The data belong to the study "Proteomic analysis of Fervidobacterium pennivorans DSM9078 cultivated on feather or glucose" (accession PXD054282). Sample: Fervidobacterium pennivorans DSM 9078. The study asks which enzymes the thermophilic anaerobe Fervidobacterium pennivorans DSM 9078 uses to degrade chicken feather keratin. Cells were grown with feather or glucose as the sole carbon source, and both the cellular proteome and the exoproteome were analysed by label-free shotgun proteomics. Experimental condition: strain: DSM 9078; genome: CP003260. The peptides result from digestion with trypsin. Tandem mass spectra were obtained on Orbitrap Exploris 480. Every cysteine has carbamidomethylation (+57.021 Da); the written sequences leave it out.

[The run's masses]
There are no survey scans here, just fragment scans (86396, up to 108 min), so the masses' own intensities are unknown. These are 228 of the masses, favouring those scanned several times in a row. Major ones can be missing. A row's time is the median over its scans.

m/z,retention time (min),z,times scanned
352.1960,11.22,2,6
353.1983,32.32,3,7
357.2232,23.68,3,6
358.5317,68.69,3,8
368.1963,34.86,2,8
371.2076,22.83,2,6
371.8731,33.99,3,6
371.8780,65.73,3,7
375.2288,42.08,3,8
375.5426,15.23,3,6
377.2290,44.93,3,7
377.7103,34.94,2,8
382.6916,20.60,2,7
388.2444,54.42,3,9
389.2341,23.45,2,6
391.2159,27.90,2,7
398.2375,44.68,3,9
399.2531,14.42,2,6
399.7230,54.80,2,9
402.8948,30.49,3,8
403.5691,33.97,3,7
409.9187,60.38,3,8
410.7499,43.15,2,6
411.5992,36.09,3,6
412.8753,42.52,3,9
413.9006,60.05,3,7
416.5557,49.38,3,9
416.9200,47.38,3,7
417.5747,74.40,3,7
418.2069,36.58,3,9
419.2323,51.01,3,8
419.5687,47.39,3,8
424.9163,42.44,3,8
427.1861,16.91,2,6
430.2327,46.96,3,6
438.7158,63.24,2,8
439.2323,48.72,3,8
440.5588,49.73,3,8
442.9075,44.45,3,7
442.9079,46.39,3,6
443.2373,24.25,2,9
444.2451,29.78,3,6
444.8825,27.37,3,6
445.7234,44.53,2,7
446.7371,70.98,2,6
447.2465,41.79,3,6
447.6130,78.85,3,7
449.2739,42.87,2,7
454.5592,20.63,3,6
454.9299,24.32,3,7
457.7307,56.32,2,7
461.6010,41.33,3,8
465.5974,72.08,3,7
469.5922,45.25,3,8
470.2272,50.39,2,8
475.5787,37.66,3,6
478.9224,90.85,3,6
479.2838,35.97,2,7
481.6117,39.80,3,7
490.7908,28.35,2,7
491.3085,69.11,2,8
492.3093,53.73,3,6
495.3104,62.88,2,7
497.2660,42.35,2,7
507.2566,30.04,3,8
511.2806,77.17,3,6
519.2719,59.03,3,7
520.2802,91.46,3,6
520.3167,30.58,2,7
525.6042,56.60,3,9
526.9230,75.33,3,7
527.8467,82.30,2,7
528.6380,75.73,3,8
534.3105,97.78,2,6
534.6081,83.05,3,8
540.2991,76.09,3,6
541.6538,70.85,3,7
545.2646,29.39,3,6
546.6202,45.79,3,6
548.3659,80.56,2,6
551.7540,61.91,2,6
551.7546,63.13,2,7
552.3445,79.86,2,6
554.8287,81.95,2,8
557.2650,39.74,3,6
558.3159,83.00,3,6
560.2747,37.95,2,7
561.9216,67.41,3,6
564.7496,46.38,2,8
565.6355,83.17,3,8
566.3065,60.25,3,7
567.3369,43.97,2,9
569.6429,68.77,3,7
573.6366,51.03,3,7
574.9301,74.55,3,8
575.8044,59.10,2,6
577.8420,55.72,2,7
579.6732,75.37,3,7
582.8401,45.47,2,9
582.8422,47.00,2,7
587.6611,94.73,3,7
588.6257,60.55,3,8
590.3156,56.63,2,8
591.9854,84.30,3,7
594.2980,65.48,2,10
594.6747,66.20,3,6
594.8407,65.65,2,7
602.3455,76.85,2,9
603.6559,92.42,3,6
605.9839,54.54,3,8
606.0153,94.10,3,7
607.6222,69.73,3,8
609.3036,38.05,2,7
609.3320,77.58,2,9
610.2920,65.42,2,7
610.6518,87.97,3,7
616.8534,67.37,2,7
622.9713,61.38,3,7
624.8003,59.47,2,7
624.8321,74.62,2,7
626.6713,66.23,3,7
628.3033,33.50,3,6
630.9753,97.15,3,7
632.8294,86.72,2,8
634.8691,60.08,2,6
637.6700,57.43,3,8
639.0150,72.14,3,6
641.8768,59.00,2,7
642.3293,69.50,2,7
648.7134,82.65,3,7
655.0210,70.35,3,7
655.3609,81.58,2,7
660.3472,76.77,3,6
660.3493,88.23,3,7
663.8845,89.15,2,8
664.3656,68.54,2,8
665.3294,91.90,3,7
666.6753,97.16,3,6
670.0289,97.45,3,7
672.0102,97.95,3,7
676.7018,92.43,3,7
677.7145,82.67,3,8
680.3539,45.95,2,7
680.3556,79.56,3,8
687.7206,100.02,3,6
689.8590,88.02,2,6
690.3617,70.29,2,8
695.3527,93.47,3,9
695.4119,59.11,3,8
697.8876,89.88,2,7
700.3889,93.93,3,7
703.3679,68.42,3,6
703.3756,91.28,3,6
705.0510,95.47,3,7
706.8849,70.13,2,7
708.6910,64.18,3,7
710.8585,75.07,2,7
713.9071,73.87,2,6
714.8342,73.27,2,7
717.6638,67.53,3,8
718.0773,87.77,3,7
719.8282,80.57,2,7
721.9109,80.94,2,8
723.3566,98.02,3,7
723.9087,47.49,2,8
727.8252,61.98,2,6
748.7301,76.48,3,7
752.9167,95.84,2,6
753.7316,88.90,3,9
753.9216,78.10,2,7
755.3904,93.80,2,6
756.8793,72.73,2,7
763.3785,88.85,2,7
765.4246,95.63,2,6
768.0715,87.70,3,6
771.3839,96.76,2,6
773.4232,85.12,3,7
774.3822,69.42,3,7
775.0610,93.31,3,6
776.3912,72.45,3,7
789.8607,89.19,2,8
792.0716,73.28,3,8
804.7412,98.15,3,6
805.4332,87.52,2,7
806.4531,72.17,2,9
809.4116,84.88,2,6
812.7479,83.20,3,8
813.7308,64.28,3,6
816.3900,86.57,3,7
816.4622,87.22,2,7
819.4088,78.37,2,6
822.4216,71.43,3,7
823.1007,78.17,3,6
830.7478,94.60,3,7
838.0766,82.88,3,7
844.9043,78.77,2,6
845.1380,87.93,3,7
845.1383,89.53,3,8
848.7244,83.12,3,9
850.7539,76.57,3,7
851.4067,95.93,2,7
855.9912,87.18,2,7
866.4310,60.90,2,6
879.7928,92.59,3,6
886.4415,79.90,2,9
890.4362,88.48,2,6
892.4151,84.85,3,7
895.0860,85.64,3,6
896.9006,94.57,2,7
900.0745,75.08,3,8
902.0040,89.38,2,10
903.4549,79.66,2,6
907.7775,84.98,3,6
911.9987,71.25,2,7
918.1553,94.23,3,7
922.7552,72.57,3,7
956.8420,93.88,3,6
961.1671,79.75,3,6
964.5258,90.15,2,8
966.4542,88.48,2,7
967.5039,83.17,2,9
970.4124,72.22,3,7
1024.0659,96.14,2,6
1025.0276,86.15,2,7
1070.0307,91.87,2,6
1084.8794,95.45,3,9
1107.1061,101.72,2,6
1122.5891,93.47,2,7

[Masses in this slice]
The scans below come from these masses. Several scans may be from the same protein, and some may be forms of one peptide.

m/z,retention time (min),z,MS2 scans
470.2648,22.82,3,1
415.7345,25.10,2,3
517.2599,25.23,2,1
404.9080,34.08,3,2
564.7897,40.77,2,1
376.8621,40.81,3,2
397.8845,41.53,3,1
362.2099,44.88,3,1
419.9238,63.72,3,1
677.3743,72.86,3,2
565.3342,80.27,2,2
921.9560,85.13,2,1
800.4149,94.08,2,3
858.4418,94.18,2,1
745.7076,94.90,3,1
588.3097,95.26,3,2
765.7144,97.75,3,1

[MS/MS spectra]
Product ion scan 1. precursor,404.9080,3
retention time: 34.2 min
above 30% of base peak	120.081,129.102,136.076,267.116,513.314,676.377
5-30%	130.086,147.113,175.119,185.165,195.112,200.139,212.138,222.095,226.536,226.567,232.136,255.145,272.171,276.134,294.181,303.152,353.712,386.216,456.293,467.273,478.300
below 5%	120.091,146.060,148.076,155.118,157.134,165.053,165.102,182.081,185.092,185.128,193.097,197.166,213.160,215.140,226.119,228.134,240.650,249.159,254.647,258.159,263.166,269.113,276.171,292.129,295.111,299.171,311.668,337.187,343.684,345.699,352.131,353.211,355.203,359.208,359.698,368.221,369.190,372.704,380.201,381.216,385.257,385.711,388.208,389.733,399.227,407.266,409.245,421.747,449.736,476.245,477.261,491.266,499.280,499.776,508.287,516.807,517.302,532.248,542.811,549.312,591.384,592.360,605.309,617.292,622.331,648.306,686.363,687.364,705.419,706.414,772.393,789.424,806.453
Proposed sequence: KLEHNLAIFK (prob. 99%)
Protein: Dihydropteroate synthase (Ferpe_0336, H9UAD4)
Ion assignments: 120.081: imm(F), 129.102: y1-H2O, 130.086: y1-NH3, 147.113: y1, 254.647: b4(2+), 276.171: y2-H2O, 294.181: y2, 303.152: b5-NH3(2+), 311.668: b5(2+), 359.208: b6-H2O(2+), 359.698: b6-NH3(2+), 399.227: precursor-NH3(3+), 407.266: y3, 421.747: y7(2+), 477.261: y8-H2O(2+), 478.300: y4, 491.266: b4-NH3, 508.287: b4, 542.811: y9(2+), 591.384: y5, 605.309: b5-NH3, 622.331: b5, 789.424: b7-NH3, 806.453: b7
Apparently also in the isolation window: MYGALPR (2+, m/z 404.21): 175.119: y1, 272.171: y2, 295.111: b2, 352.131: b3, 385.257: y3, 456.293: y4, 513.314: y5, 676.377: y6

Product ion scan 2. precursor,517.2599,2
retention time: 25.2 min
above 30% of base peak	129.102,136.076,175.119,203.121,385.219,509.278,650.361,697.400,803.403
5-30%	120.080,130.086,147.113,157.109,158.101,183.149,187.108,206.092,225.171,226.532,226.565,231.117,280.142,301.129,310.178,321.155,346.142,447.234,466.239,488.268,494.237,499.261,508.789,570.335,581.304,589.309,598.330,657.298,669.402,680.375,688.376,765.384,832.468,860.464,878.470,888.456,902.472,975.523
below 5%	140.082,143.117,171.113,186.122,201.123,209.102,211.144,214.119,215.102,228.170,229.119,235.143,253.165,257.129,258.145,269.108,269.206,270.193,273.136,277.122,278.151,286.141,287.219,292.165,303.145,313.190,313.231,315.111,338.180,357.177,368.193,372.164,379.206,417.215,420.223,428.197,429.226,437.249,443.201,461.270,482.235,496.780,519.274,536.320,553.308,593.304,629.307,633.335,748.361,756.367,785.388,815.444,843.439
Proposed sequence: MVDVAAHYK (prob. 99%)
Protein: Dihydropteroate synthase (Ferpe_0336, H9UAD4)
Ion assignments: 129.102: y1-H2O, 130.086: y1-NH3, 136.076: imm(Y), 147.113: y1, 203.121: a2, 231.117: b2, 280.142: AAH internal, 286.141: DVA internal, 292.165: y2-H2O, 310.178: y2, 346.142: b3, 357.177: DVAA internal, 372.164: AHY internal, 379.206: VAAH internal, 429.226: y3-H2O, 443.201: AAHY internal, 447.234: y3, 589.309: y5, 688.376: y6, 785.388: y7-H2O, 803.403: y7, 902.472: y8
Apparently also in the isolation window: RLDNVVYR (2+, m/z 517.79): 175.119: y1, 270.193: b2, 338.180: y2, 385.219: b3, 437.249: y3, 499.261: b4, 536.320: y4, 598.330: b5, 650.361: y5, 697.400: b6, 765.384: y6, 860.464: b7, 878.470: y7

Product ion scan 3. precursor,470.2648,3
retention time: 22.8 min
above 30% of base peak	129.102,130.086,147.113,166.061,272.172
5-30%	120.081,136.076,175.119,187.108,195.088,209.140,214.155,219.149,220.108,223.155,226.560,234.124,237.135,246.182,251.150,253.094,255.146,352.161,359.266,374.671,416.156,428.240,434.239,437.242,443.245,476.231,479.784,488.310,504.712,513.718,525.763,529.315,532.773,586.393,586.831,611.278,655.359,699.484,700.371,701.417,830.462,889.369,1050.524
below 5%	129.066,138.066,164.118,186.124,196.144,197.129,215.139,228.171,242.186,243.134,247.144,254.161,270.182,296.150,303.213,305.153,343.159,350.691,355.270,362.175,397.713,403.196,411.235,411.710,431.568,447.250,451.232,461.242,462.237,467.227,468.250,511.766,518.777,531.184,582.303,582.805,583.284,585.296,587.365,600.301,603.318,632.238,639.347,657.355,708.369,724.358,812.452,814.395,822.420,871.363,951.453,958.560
Proposed sequence: VHDVKENVEIVK (prob. 99%)
Protein: Dihydropteroate synthase (Ferpe_0336, H9UAD4)
Ion assignments: 129.102: y1-H2O, 130.086: y1-NH3, 147.113: y1, 209.140: a2, 228.171: y2-H2O, 237.135: b2, 246.182: y2, 343.159: ENV internal, 352.161: b3, 359.266: y3, 403.196: b7-NH3(2+), 411.710: b7(2+), 437.242: y11(3+), 451.232: b4, 461.242: b8(2+), 479.784: y8(2+), 488.310: y4, 525.763: b9(2+), 529.315: y9(2+), 582.303: b10(2+), 582.805: b10(2+) isotope, 586.831: y10(2+), 655.359: y11(2+), 701.417: y6, 708.369: b6, 812.452: y7-H2O, 822.420: b7, 830.462: y7, 958.560: y8, 1050.524: b9

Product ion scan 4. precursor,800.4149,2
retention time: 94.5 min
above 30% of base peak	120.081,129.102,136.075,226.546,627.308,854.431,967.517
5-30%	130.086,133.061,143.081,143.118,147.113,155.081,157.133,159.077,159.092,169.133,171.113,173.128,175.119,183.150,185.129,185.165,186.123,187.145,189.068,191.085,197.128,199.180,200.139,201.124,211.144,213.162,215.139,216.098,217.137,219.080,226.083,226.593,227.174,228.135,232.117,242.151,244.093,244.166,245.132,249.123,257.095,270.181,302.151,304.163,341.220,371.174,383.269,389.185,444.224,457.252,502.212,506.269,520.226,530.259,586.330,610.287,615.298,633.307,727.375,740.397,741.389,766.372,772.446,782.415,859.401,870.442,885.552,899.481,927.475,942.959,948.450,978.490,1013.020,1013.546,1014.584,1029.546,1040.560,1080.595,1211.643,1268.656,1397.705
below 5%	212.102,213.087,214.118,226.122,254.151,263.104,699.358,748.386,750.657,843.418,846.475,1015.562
Proposed sequence: SMIGMILNLPPEER (prob. 99%)
Protein: Dihydropteroate synthase (Ferpe_0336, H9UAD4)
Ion assignments: 175.119: y1, 191.085: a2, 219.080: b2, 302.151: MIG internal, 304.163: y2, 341.220: ILN internal, 371.174: b4-H2O, 389.185: b4, 502.212: b5-H2O, 520.226: b5, 530.259: y4, 610.287: y5-NH3, 615.298: b6-H2O, 627.308: y5, 633.307: b6, 740.397: y6, 748.386: y13-NH3(2+), 843.418: b8-NH3, 854.431: y7, 967.517: y8, 1080.595: y9, 1211.643: y10, 1268.656: y11

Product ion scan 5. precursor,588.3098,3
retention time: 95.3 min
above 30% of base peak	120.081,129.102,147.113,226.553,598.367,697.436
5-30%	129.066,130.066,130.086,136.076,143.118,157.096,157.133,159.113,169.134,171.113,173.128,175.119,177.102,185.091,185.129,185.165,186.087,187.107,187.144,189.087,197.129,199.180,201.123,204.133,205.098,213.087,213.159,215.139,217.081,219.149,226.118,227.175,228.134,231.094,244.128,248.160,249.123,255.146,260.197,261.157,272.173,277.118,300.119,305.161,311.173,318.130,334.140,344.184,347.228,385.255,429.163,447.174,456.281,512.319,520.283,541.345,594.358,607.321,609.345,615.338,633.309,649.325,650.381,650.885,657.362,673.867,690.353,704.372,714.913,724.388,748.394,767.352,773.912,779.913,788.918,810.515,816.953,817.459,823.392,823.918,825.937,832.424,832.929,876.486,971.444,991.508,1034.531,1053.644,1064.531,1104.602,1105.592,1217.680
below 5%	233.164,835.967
Proposed sequence: VSETELLDKVEEMIK (prob. 99%)
Protein: Dihydropteroate synthase (Ferpe_0336, H9UAD4)
Ion assignments: 129.102: y1-H2O, 130.086: y1-NH3, 147.113: y1, 159.113: a2, 187.107: b2, 260.197: y2, 300.119: SET-H2O internal, 318.130: SET internal, 344.184: TEL internal, 447.174: SETE internal, 456.281: LDKV internal, 520.283: y4, 609.345: y10(2+), 649.325: y5, 673.867: y11(2+), 724.388: y12(2+), 748.394: y6, 779.913: y13-H2O(2+), 788.918: y13(2+), 823.918: y14-NH3(2+), 832.424: y14(2+), 832.929: y14(2+) isotope, 876.486: y7, 991.508: y8, 1104.602: y9, 1217.680: y10
Apparently also in the isolation window: GAGFEFVDKIVGGVIPR (3+, m/z 587.66): 129.066: b2, 175.119: y1, 186.087: b3, 272.173: y2, 385.255: y3, 541.345: y5, 598.367: y6, 697.436: y7, 810.515: y8, 1053.644: y10

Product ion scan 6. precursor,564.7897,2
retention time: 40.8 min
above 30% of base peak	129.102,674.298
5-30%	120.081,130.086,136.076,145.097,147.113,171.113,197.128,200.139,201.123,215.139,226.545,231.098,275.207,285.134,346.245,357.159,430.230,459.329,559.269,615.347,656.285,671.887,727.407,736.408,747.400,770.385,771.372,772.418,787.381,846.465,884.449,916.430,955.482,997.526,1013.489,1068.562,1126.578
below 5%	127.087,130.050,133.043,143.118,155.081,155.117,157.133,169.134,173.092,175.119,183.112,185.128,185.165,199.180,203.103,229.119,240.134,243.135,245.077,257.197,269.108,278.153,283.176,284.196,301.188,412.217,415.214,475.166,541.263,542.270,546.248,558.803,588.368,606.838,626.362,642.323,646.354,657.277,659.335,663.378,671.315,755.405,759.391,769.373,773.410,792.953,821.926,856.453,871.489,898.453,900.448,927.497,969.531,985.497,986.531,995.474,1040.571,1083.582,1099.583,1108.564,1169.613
Proposed sequence: CPVIIMHMK (prob. 90%)
Protein: Dihydropteroate synthase (Ferpe_0336, H9UAD4)
Ion assignments: 129.102: y1-H2O, 130.086: y1-NH3, 133.043: a1, 147.113: y1, 278.153: y2, 357.159: b3, 415.214: y3, 546.248: y4, 659.335: y5, 772.418: y6, 871.489: y7

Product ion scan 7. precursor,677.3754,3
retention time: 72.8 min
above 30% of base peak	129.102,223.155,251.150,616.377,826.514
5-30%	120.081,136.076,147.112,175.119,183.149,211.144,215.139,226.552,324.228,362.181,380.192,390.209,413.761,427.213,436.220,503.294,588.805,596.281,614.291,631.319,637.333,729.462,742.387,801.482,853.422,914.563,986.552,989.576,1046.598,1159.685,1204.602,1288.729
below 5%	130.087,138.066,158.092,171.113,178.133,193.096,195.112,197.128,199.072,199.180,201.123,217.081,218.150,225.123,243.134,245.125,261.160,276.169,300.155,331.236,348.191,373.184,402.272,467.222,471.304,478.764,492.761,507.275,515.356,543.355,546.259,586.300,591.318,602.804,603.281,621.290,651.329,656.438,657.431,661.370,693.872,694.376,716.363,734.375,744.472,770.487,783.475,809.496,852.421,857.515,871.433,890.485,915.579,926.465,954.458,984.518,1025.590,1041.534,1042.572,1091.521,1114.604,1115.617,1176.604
Proposed sequence: HIESFKELGYPILIGASR (prob. 99%)
Protein: Dihydropteroate synthase (Ferpe_0336, H9UAD4)
Ion assignments: 120.081: imm(F), 136.076: imm(Y), 158.092: y1-NH3, 171.113: LG internal, 175.119: y1, 183.149: PI-CO internal, 199.072: ES-H2O internal, 211.144: PI internal, 215.139: IE-CO internal, 217.081: ES internal, 223.155: a2, 225.123: IE-H2O internal, 243.134: IE internal, 245.125: y2-NH3, 251.150: b2, 276.169: FK internal, 300.155: ELG internal, 324.228: PIL internal, 362.181: b3-H2O, 373.184: y4-NH3, 380.192: b3, 390.209: y4, 413.761: y8(2+), 427.213: b7-H2O(2+), 436.220: b7(2+), 467.222: b4, 492.761: b8(2+), 503.294: y5, 586.300: a5, 596.281: b5-H2O, 602.804: b10(2+), 614.291: b5, 616.377: y6, 651.329: b11(2+), 729.462: y7, 742.387: b6, 826.514: y8, 853.422: b7-H2O, 871.433: b7, 890.485: y16(2+), 984.518: b8, 989.576: y9, 1041.534: b9, 1046.598: y10, 1159.685: y11, 1176.604: a10, 1204.602: b10, 1288.729: y12

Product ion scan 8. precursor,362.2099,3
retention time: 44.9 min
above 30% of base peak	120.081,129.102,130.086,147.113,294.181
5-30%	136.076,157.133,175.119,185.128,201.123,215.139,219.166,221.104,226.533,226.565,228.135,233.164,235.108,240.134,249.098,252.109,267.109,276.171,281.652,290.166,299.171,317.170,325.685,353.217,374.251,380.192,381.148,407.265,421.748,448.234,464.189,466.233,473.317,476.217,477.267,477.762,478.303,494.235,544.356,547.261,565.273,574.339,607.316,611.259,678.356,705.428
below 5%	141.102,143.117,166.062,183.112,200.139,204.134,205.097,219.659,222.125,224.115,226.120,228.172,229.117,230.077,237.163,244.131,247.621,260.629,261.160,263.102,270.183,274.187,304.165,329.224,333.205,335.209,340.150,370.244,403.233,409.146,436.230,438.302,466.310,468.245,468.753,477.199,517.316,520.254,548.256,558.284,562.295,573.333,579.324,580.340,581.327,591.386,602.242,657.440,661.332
Compared with scan 1, the neutral mass is about 128.09 Da lighter. Recurring here: that scan's y1, y2, y3, y4, y5 and y7(2+). Moved by the same mass, divided by the ion's charge: scan 1's b4 to 380.192 (b3 here), b5 to 494.235 (b4 here), b5(2+) to 247.621 (b4(2+) here), b7 to 678.356 (b6 here).
Proposed sequence: LEHNLAIFK (prob. 99%)
Protein: Dihydropteroate synthase (Ferpe_0336, H9UAD4)
Ion assignments: 120.081: imm(F), 129.102: y1-H2O, 130.086: y1-NH3, 147.113: y1, 157.133: LA-CO internal, 185.128: LA internal, 200.139: NL-CO internal, 204.134: y3(2+), 215.139: a2, 224.115: HN-CO internal, 228.135: NL internal, 233.164: IF-CO internal, 247.621: b4(2+), 249.098: EH-H2O internal, 252.109: HN internal, 261.160: IF internal, 267.109: EH internal, 276.171: y2-H2O, 294.181: y2, 299.171: NLA internal, 304.165: b5(2+), 353.217: y6(2+), 380.192: b3, 381.148: EHN internal, 407.265: y3, 421.748: y7(2+), 436.230: HNLA internal, 477.267: y8-H2O(2+), 478.303: y4, 494.235: b4, 579.324: a5, 591.386: y5, 607.316: b5, 661.332: b6-NH3, 678.356: b6, 705.428: y6

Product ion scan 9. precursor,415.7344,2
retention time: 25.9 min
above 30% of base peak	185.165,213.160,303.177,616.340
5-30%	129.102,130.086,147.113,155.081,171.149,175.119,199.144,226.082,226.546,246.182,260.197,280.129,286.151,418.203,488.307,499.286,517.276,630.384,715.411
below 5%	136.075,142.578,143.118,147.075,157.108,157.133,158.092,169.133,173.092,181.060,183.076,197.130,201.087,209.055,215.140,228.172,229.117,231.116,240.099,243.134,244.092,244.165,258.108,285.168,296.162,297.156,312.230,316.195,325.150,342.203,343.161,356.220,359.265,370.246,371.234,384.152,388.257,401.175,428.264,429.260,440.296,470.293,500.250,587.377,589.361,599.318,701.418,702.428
Relative to scan 3, this peptide measures about 578.32 Da lighter. Shared peaks include scan 3's y1, y2, y3, y4 and y6.
Proposed sequence: ENVEIVK (prob. 90%)
Protein: Dihydropteroate synthase (Ferpe_0336, H9UAD4)
Ion assignments: 129.102: y1-H2O, 130.086: y1-NH3, 147.113: y1, 226.082: b2-H2O, 228.172: y2-H2O, 244.092: b2, 246.182: y2, 325.150: b3-H2O, 343.161: b3, 359.265: y3, 470.293: y4-H2O, 488.307: y4, 587.377: y5, 701.418: y6

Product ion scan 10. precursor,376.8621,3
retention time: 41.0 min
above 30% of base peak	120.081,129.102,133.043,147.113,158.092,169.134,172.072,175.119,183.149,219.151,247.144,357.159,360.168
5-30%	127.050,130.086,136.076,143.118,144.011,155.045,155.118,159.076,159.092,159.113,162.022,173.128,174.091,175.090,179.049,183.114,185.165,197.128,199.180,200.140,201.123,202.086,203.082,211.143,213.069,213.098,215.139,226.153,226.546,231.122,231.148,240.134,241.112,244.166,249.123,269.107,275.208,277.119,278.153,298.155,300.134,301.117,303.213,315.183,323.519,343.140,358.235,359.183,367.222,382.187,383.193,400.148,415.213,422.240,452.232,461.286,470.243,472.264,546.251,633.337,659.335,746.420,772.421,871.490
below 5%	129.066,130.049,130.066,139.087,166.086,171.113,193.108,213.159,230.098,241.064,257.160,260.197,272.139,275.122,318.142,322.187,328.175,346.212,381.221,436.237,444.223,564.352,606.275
Same neutral mass as scan 6, in a different charge state and at about the same time. The peaks in common include scan 6's b3, y1, y2, y3, y4, y5, y6 and y7.
Proposed sequence: CPVIIMHMK (prob. 99%)
Protein: Dihydropteroate synthase (Ferpe_0336, H9UAD4)
Ion assignments: 129.102: y1-H2O, 130.086: y1-NH3, 133.043: a1, 147.113: y1, 230.098: a2, 278.153: y2, 323.519: y8(3+), 357.159: b3, 415.213: y3, 452.232: b4-H2O, 470.243: b4, 546.251: y4, 659.335: y5, 772.421: y6, 871.490: y7

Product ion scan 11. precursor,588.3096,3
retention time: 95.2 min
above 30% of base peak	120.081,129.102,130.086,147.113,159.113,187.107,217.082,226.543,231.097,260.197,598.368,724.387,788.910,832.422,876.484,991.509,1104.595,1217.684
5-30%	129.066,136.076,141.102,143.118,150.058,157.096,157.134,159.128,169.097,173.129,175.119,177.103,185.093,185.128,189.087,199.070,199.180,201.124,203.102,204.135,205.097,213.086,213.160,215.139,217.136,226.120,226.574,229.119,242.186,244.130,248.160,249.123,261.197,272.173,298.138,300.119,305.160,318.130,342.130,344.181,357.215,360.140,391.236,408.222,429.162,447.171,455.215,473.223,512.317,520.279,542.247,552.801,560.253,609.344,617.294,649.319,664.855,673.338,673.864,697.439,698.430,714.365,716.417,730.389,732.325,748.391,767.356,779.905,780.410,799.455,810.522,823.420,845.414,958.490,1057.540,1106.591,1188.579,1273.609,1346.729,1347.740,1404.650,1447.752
Same precursor as scan 5 and at about the same time. Shared peaks include scan 5's y8, y9, y10, y10(2+), y11(2+), y12(2+), y13(2+) and y14(2+).
Proposed sequence: VSETELLDKVEEMIK (prob. 99%)
Protein: Dihydropteroate synthase (Ferpe_0336, H9UAD4)
Ion assignments: 129.102: y1-H2O, 130.086: y1-NH3, 147.113: y1, 159.113: a2, 169.097: b2-H2O, 187.107: b2, 189.087: SE-CO internal, 199.070: SE-H2O internal, 201.124: LD-CO internal, 203.102: ET-CO internal, 213.086: ET-H2O internal, 217.082: SE internal, 229.119: LD internal, 231.097: ET internal, 242.186: y2-H2O, 244.130: DK internal, 260.197: y2, 298.138: b3-H2O, 300.119: SET-H2O internal, 318.130: SET internal, 342.130: ETE-H2O internal, 344.181: TEL internal, 357.215: LDK internal, 360.140: ETE internal, 391.236: y3, 447.171: SETE internal, 473.223: ETEL internal, 520.279: y4, 552.801: y9(2+), 609.344: y10(2+), 649.319: y5, 664.855: y11-H2O(2+), 673.864: y11(2+), 724.387: y12(2+), 748.391: y6, 779.905: y13-H2O(2+), 780.410: y13-H2O(2+) isotope, 788.910: y13(2+), 823.420: y14-H2O(2+), 832.422: y14(2+), 876.484: y7, 991.509: y8, 1104.595: y9, 1217.684: y10, 1346.729: y11, 1347.740: y11 isotope

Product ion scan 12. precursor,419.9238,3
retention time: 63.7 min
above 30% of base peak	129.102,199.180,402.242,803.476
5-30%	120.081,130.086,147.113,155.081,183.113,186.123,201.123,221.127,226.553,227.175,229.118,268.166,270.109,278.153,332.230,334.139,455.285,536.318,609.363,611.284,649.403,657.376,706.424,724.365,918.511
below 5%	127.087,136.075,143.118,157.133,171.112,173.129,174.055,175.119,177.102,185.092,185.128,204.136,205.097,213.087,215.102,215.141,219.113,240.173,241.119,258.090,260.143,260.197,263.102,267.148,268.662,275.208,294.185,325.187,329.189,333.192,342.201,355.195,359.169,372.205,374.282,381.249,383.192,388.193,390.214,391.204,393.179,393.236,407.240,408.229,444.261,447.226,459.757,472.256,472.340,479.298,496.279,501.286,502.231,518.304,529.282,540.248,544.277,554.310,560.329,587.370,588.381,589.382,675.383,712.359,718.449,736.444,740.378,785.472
Proposed sequence: LILDPGIGFGKK (prob. 75%) / LIIDPGIGFGKK (prob. 25%)
Leucine and isoleucine cannot be told apart here.
Protein: Dihydropteroate synthase (Ferpe_0336, H9UAD4)
Ion assignments under the best match: 120.081: imm(F), 127.087: PG-CO internal, 129.102: y1-H2O, 130.086: y1-NH3, 143.118: GI-CO internal, 147.113: y1, 155.081: PG internal, 171.112: GI internal, 177.102: GF-CO internal, 185.092: DP-CO internal, 186.123: GK internal, 199.180: a2, 201.123: LD-CO internal, 205.097: GF internal, 213.087: DP internal, 227.175: b2, 229.118: LD internal, 268.166: PGI internal, 268.662: y5(2+), 270.109: DPG internal, 275.208: y2, 325.187: PGIG internal, 332.230: y3, 333.192: FGK internal, 342.201: ILD internal, 383.192: LDPG internal, 390.214: GFGK internal, 402.242: y8(2+), 455.285: b4, 459.757: y9(2+), 472.256: PGIGF internal, 479.298: y4, 536.318: y5, 609.363: b6, 649.403: y6, 706.424: y7, 803.476: y8, 918.511: y9
Apparently also in the isolation window: LLAFDMK (2+, m/z 419.23): 278.153: y2, 393.179: y3, 540.248: y4, 611.284: y5, 724.365: y6

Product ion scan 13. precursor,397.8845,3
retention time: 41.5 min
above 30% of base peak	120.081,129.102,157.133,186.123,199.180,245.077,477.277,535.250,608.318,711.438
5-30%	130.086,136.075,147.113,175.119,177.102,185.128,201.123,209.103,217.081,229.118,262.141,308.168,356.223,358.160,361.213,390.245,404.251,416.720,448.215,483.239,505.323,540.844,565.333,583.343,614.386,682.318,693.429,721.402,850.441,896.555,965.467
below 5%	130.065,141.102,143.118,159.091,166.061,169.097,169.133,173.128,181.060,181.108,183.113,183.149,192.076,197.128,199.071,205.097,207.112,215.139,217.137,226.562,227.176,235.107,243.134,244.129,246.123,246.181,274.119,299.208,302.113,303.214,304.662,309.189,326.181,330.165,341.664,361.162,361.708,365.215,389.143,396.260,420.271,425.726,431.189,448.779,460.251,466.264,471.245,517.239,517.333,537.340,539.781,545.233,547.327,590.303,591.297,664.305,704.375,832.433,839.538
Proposed sequence: LIDELMSSKR (prob. 99%)
Protein: Dihydropteroate synthase (Ferpe_0336, H9UAD4)
Ion assignments: 175.119: y1, 199.180: a2, 227.176: b2, 303.214: y2, 304.662: y5(2+), 358.160: IDE internal, 390.245: y3, 416.720: y7-H2O(2+), 425.726: y7(2+), 460.251: y4-NH3, 471.245: b4, 477.277: y4, 483.239: y8(2+), 539.781: y9(2+), 590.303: y5-H2O, 591.297: y5-NH3, 608.318: y5, 704.375: y6-NH3, 721.402: y6, 832.433: y7-H2O, 850.441: y7, 965.467: y8
Apparently also in the isolation window: IALGKPPIGTVK (3+, m/z 398.59): 147.113: y1, 185.128: b2, 246.181: y2, 404.251: y4, 517.333: y5, 614.386: y6, 711.438: y7, 839.538: y8, 896.555: y9

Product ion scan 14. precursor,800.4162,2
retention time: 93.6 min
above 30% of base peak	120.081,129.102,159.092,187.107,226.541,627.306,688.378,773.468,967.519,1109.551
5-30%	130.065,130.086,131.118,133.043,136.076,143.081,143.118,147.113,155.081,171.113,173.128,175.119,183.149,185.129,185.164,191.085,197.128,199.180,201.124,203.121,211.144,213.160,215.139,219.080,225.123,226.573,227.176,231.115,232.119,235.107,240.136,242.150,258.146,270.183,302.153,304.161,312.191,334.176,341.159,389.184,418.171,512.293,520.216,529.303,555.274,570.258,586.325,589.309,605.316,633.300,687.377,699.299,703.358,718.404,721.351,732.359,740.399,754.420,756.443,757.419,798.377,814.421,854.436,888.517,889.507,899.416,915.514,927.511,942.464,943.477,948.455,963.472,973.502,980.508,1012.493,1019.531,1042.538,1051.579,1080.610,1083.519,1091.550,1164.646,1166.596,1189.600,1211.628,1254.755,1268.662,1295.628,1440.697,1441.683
The same precursor as scan 4. Recurring here: that scan's y2, y5, y6, y7, y8, y9, y10 and y11.
Proposed sequence: SMIGMILNLPPEER (prob. 99%)
Protein: Dihydropteroate synthase (Ferpe_0336, H9UAD4)
Ion assignments: 175.119: y1, 191.085: a2, 219.080: b2, 304.161: y2, 389.184: b4, 520.216: b5, 605.316: a6, 627.306: y5, 633.300: b6, 740.399: y6, 854.436: y7, 967.519: y8, 973.502: b9, 1080.610: y9, 1211.628: y10, 1268.662: y11

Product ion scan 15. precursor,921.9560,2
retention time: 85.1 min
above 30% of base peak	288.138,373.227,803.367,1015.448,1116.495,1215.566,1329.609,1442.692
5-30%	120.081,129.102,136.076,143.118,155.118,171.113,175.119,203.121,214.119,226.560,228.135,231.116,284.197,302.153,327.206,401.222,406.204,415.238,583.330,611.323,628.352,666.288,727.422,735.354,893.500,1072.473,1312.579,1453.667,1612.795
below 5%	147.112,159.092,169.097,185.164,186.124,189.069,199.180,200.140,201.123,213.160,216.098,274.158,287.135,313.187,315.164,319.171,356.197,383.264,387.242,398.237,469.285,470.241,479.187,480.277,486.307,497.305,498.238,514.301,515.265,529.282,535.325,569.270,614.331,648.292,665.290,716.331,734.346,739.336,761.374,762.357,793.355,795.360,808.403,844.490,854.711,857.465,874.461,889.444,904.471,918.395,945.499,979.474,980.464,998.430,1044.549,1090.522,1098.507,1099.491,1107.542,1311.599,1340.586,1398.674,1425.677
Proposed sequence: VMGIINVTPDSFYSGSR (prob. 99%)
Protein: Dihydropteroate synthase (Ferpe_0336, H9UAD4)
Ion assignments: 120.081: imm(F), 136.076: imm(Y), 143.118: GI-CO internal, 171.113: GI internal, 175.119: y1, 186.124: NV-CO internal, 189.069: MG internal, 200.140: IN-CO internal, 201.123: VT internal, 203.121: a2, 214.119: NV internal, 228.135: IN internal, 231.116: b2, 284.197: GII internal, 288.138: b3, 302.153: MGI internal, 315.164: NVT internal, 319.171: y3, 327.206: INV internal, 373.227: a4, 401.222: b4, 406.204: y4, 415.238: MGII internal, 514.301: b5, 569.270: y5, 611.323: b6-NH3, 628.352: b6, 716.331: y6, 727.422: b7, 803.367: y7, 918.395: y8, 998.430: y9-NH3, 1015.448: y9, 1116.495: y10, 1215.566: y11, 1311.599: y12-H2O, 1312.579: y12-NH3, 1329.609: y12, 1425.677: y13-NH3, 1442.692: y13, 1612.795: y15

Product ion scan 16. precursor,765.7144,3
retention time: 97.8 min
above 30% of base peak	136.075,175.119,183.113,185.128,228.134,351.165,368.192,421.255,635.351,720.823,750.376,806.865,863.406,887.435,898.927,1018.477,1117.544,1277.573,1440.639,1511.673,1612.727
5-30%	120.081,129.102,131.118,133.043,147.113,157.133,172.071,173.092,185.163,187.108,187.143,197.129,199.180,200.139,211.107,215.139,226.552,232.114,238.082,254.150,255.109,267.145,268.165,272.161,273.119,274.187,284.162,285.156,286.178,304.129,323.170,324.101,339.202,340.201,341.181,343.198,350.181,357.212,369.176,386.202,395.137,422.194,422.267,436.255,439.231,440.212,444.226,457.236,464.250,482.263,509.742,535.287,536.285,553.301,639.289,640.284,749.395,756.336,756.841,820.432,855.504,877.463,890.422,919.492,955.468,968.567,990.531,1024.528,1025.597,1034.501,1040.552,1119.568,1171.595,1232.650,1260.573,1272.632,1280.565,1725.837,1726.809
Proposed sequence: LNGTLALTAYCVMHDVDFVR (prob. 99%)
Protein: Dihydropteroate synthase (Ferpe_0336, H9UAD4)
Ion assignments: 120.081: imm(F), 133.043: imm(C(cam)), 136.075: imm(Y), 157.133: LA-CO internal, 172.071: NG internal, 173.092: TA internal, 175.119: y1, 185.128: LA internal, 187.143: TL-CO internal, 197.129: TL-H2O internal, 200.139: a2, 211.107: b2-NH3, 215.139: TL internal, 228.134: b2, 254.150: GTL-H2O internal, 255.109: NGT-H2O internal, 267.145: b3-H2O, 268.165: TLA-H2O internal, 272.161: GTL internal, 273.119: NGT internal, 274.187: y2, 285.156: b3, 286.178: TLA internal, 324.101: YC internal, 343.198: GTLA internal, 357.212: ALTA internal, 368.192: b4-H2O, 369.176: b4-NH3, 386.202: b4, 395.137: AYC internal, 421.255: y3, 444.226: y7(2+), 482.263: b5-NH3, 509.742: y8(2+), 536.285: y4, 553.301: b6-NH3, 635.351: y5, 639.289: y10(2+), 720.823: y11(2+), 750.376: y6, 756.336: y12(2+), 756.841: y12(2+) isotope, 806.865: y13(2+), 863.406: y14(2+), 887.435: y7, 898.927: y15(2+), 955.468: y16(2+), 1018.477: y8, 1034.501: y18(2+), 1117.544: y9, 1277.573: y10, 1440.639: y11, 1511.673: y12, 1612.727: y13

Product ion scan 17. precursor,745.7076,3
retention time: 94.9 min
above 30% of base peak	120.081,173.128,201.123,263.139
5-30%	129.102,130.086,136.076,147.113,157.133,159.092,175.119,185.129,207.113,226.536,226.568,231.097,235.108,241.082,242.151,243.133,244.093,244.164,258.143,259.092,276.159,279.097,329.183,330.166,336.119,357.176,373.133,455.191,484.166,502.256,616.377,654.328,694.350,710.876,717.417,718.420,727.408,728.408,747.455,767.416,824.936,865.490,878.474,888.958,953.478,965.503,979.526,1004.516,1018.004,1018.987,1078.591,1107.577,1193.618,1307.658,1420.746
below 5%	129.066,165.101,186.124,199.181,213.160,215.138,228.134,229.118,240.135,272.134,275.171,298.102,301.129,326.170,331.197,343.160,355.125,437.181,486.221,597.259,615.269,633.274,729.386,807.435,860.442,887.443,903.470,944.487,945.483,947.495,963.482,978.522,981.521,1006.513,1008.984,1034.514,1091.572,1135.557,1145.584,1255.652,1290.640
Proposed sequence: SLEEGADIINDISALRFDEK (prob. 99%)
Protein: Dihydropteroate synthase (Ferpe_0336, H9UAD4)
Ion assignments: 120.081: imm(F), 129.066: GA internal, 129.102: y1-H2O, 130.086: y1-NH3, 147.113: y1, 157.133: AL-CO internal, 173.128: a2, 185.129: AL internal, 201.123: b2, 215.138: LE-CO internal, 228.134: IN internal, 229.118: DI internal, 231.097: EE-CO internal, 241.082: EE-H2O internal, 243.133: LE internal, 244.093: GAD internal, 258.143: y2-H2O, 259.092: EE internal, 276.159: y2, 330.166: b3, 343.160: IND internal, 357.176: GADI internal, 373.133: EGAD internal, 654.328: y11(2+), 694.350: y5, 710.876: y12(2+), 767.416: y13(2+), 807.435: y6, 824.936: y14(2+), 860.442: y15(2+), 878.474: y7, 888.958: y16(2+), 944.487: y17-H2O(2+), 947.495: y8-H2O, 953.478: y17(2+), 965.503: y8, 1008.984: y18-H2O(2+), 1018.004: y18(2+), 1078.591: y9, 1193.618: y10, 1290.640: y11-NH3, 1307.658: y11, 1420.746: y12

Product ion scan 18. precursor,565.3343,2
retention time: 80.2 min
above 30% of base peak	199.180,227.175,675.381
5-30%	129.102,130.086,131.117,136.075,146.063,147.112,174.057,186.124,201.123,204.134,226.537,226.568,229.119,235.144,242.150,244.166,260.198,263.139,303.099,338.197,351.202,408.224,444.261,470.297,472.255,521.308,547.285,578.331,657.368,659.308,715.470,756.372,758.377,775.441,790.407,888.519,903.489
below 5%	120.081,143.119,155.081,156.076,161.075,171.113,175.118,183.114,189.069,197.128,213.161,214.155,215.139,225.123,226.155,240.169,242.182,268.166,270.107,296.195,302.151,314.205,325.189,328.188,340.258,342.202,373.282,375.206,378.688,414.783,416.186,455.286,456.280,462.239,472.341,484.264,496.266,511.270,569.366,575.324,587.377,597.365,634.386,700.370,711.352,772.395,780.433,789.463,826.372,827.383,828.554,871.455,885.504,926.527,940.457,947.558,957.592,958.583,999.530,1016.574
Proposed sequence: LILDPGIGFGK (prob. 75%) / LIIDPGIGFGK (prob. 25%)
Leucine and isoleucine cannot be told apart here.
Protein: Dihydropteroate synthase (Ferpe_0336, H9UAD4)
Ion assignments under the best match: 120.081: imm(F), 129.102: y1-H2O, 130.086: y1-NH3, 143.119: GI-CO internal, 147.112: y1, 155.081: PG internal, 171.113: GI internal, 186.124: y2-H2O, 199.180: a2, 201.123: LD-CO internal, 204.134: y2, 227.175: b2, 229.119: LD internal, 268.166: PGI internal, 270.107: DPG internal, 325.189: PGIG internal, 338.197: y7(2+), 340.258: b3, 342.202: ILD internal, 351.202: y3, 408.224: y4, 455.286: b4, 472.255: PGIGF internal, 521.308: y5, 578.331: y6, 675.381: y7, 772.395: y8-H2O, 790.407: y8, 903.489: y9, 926.527: b9, 1016.574: y10

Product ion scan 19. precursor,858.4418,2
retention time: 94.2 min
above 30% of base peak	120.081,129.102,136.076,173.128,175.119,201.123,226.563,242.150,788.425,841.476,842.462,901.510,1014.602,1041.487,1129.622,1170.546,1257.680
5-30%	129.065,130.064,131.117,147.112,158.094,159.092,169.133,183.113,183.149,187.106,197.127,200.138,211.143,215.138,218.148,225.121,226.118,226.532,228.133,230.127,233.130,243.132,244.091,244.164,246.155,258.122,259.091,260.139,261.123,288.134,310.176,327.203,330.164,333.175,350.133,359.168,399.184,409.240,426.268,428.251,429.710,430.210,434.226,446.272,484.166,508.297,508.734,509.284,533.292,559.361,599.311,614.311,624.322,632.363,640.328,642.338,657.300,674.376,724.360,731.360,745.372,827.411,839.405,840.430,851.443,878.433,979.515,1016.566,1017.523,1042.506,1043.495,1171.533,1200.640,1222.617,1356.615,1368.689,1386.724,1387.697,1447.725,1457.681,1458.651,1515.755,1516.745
Relative to scan 17, this peptide measures about 519.23 Da lighter. The peaks in common include that scan's b2 and b3. Moved by the same mass: scan 17's y5 to 175.119 (y1 here), y8 to 446.272 (y4 here), y9 to 559.361 (y5 here), y10 to 674.376 (y6 here), y11 to 788.425 (y7 here).
Proposed sequence: SLEEGADIINDISALR (prob. 99%)
Protein: Dihydropteroate synthase (Ferpe_0336, H9UAD4)
Ion assignments: 158.094: y1-NH3, 173.128: a2, 175.119: y1, 183.113: b2-H2O, 201.123: b2, 244.091: GAD internal, 330.164: b3, 446.272: y4, 559.361: y5, 674.376: y6, 788.425: y7, 901.510: y8, 1014.602: y9, 1042.506: b10, 1129.622: y10, 1257.680: y12, 1386.724: y13, 1515.755: y14

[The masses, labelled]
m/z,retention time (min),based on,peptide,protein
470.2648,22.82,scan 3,VHDVKENVEIVK,Dihydropteroate synthase (H9UAD4)
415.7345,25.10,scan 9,ENVEIVK,Dihydropteroate synthase (H9UAD4)
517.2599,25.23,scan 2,MVDVAAHYK,Dihydropteroate synthase (H9UAD4)
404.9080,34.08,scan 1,KLEHNLAIFK,Dihydropteroate synthase (H9UAD4)
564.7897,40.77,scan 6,CPVIIMHMK,Dihydropteroate synthase (H9UAD4)
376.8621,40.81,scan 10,CPVIIMHMK,Dihydropteroate synthase (H9UAD4)
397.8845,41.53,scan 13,LIDELMSSKR,Dihydropteroate synthase (H9UAD4)
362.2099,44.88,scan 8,LEHNLAIFK,Dihydropteroate synthase (H9UAD4)
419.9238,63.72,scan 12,LILDPGIGFGKK (I or L uncertain),Dihydropteroate synthase (H9UAD4)
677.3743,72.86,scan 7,HIESFKELGYPILIGASR,Dihydropteroate synthase (H9UAD4)
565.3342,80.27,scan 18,LILDPGIGFGK (I or L uncertain),Dihydropteroate synthase (H9UAD4)
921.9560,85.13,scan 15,VMGIINVTPDSFYSGSR,Dihydropteroate synthase (H9UAD4)
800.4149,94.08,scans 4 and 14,SMIGMILNLPPEER,Dihydropteroate synthase (H9UAD4)
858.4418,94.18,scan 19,SLEEGADIINDISALR,Dihydropteroate synthase (H9UAD4)
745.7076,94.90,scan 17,SLEEGADIINDISALRFDEK,Dihydropteroate synthase (H9UAD4)
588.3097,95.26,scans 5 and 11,VSETELLDKVEEMIK,Dihydropteroate synthase (H9UAD4)
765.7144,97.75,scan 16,LNGTLALTAYCVMHDVDFVR,Dihydropteroate synthase (H9UAD4)

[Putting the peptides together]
- Scans 1, 2, 3, 4, 5, 6, 7, 8, 9, 10, 11, 12, 13, 14, 15, 16, 17, 18 and 19: 16 peptides of Dihydropteroate synthase (Ferpe_0336, H9UAD4). These scans cover residues 9-18, 21-52, 109-146, 184-222 and 224-269 of its 280 residues.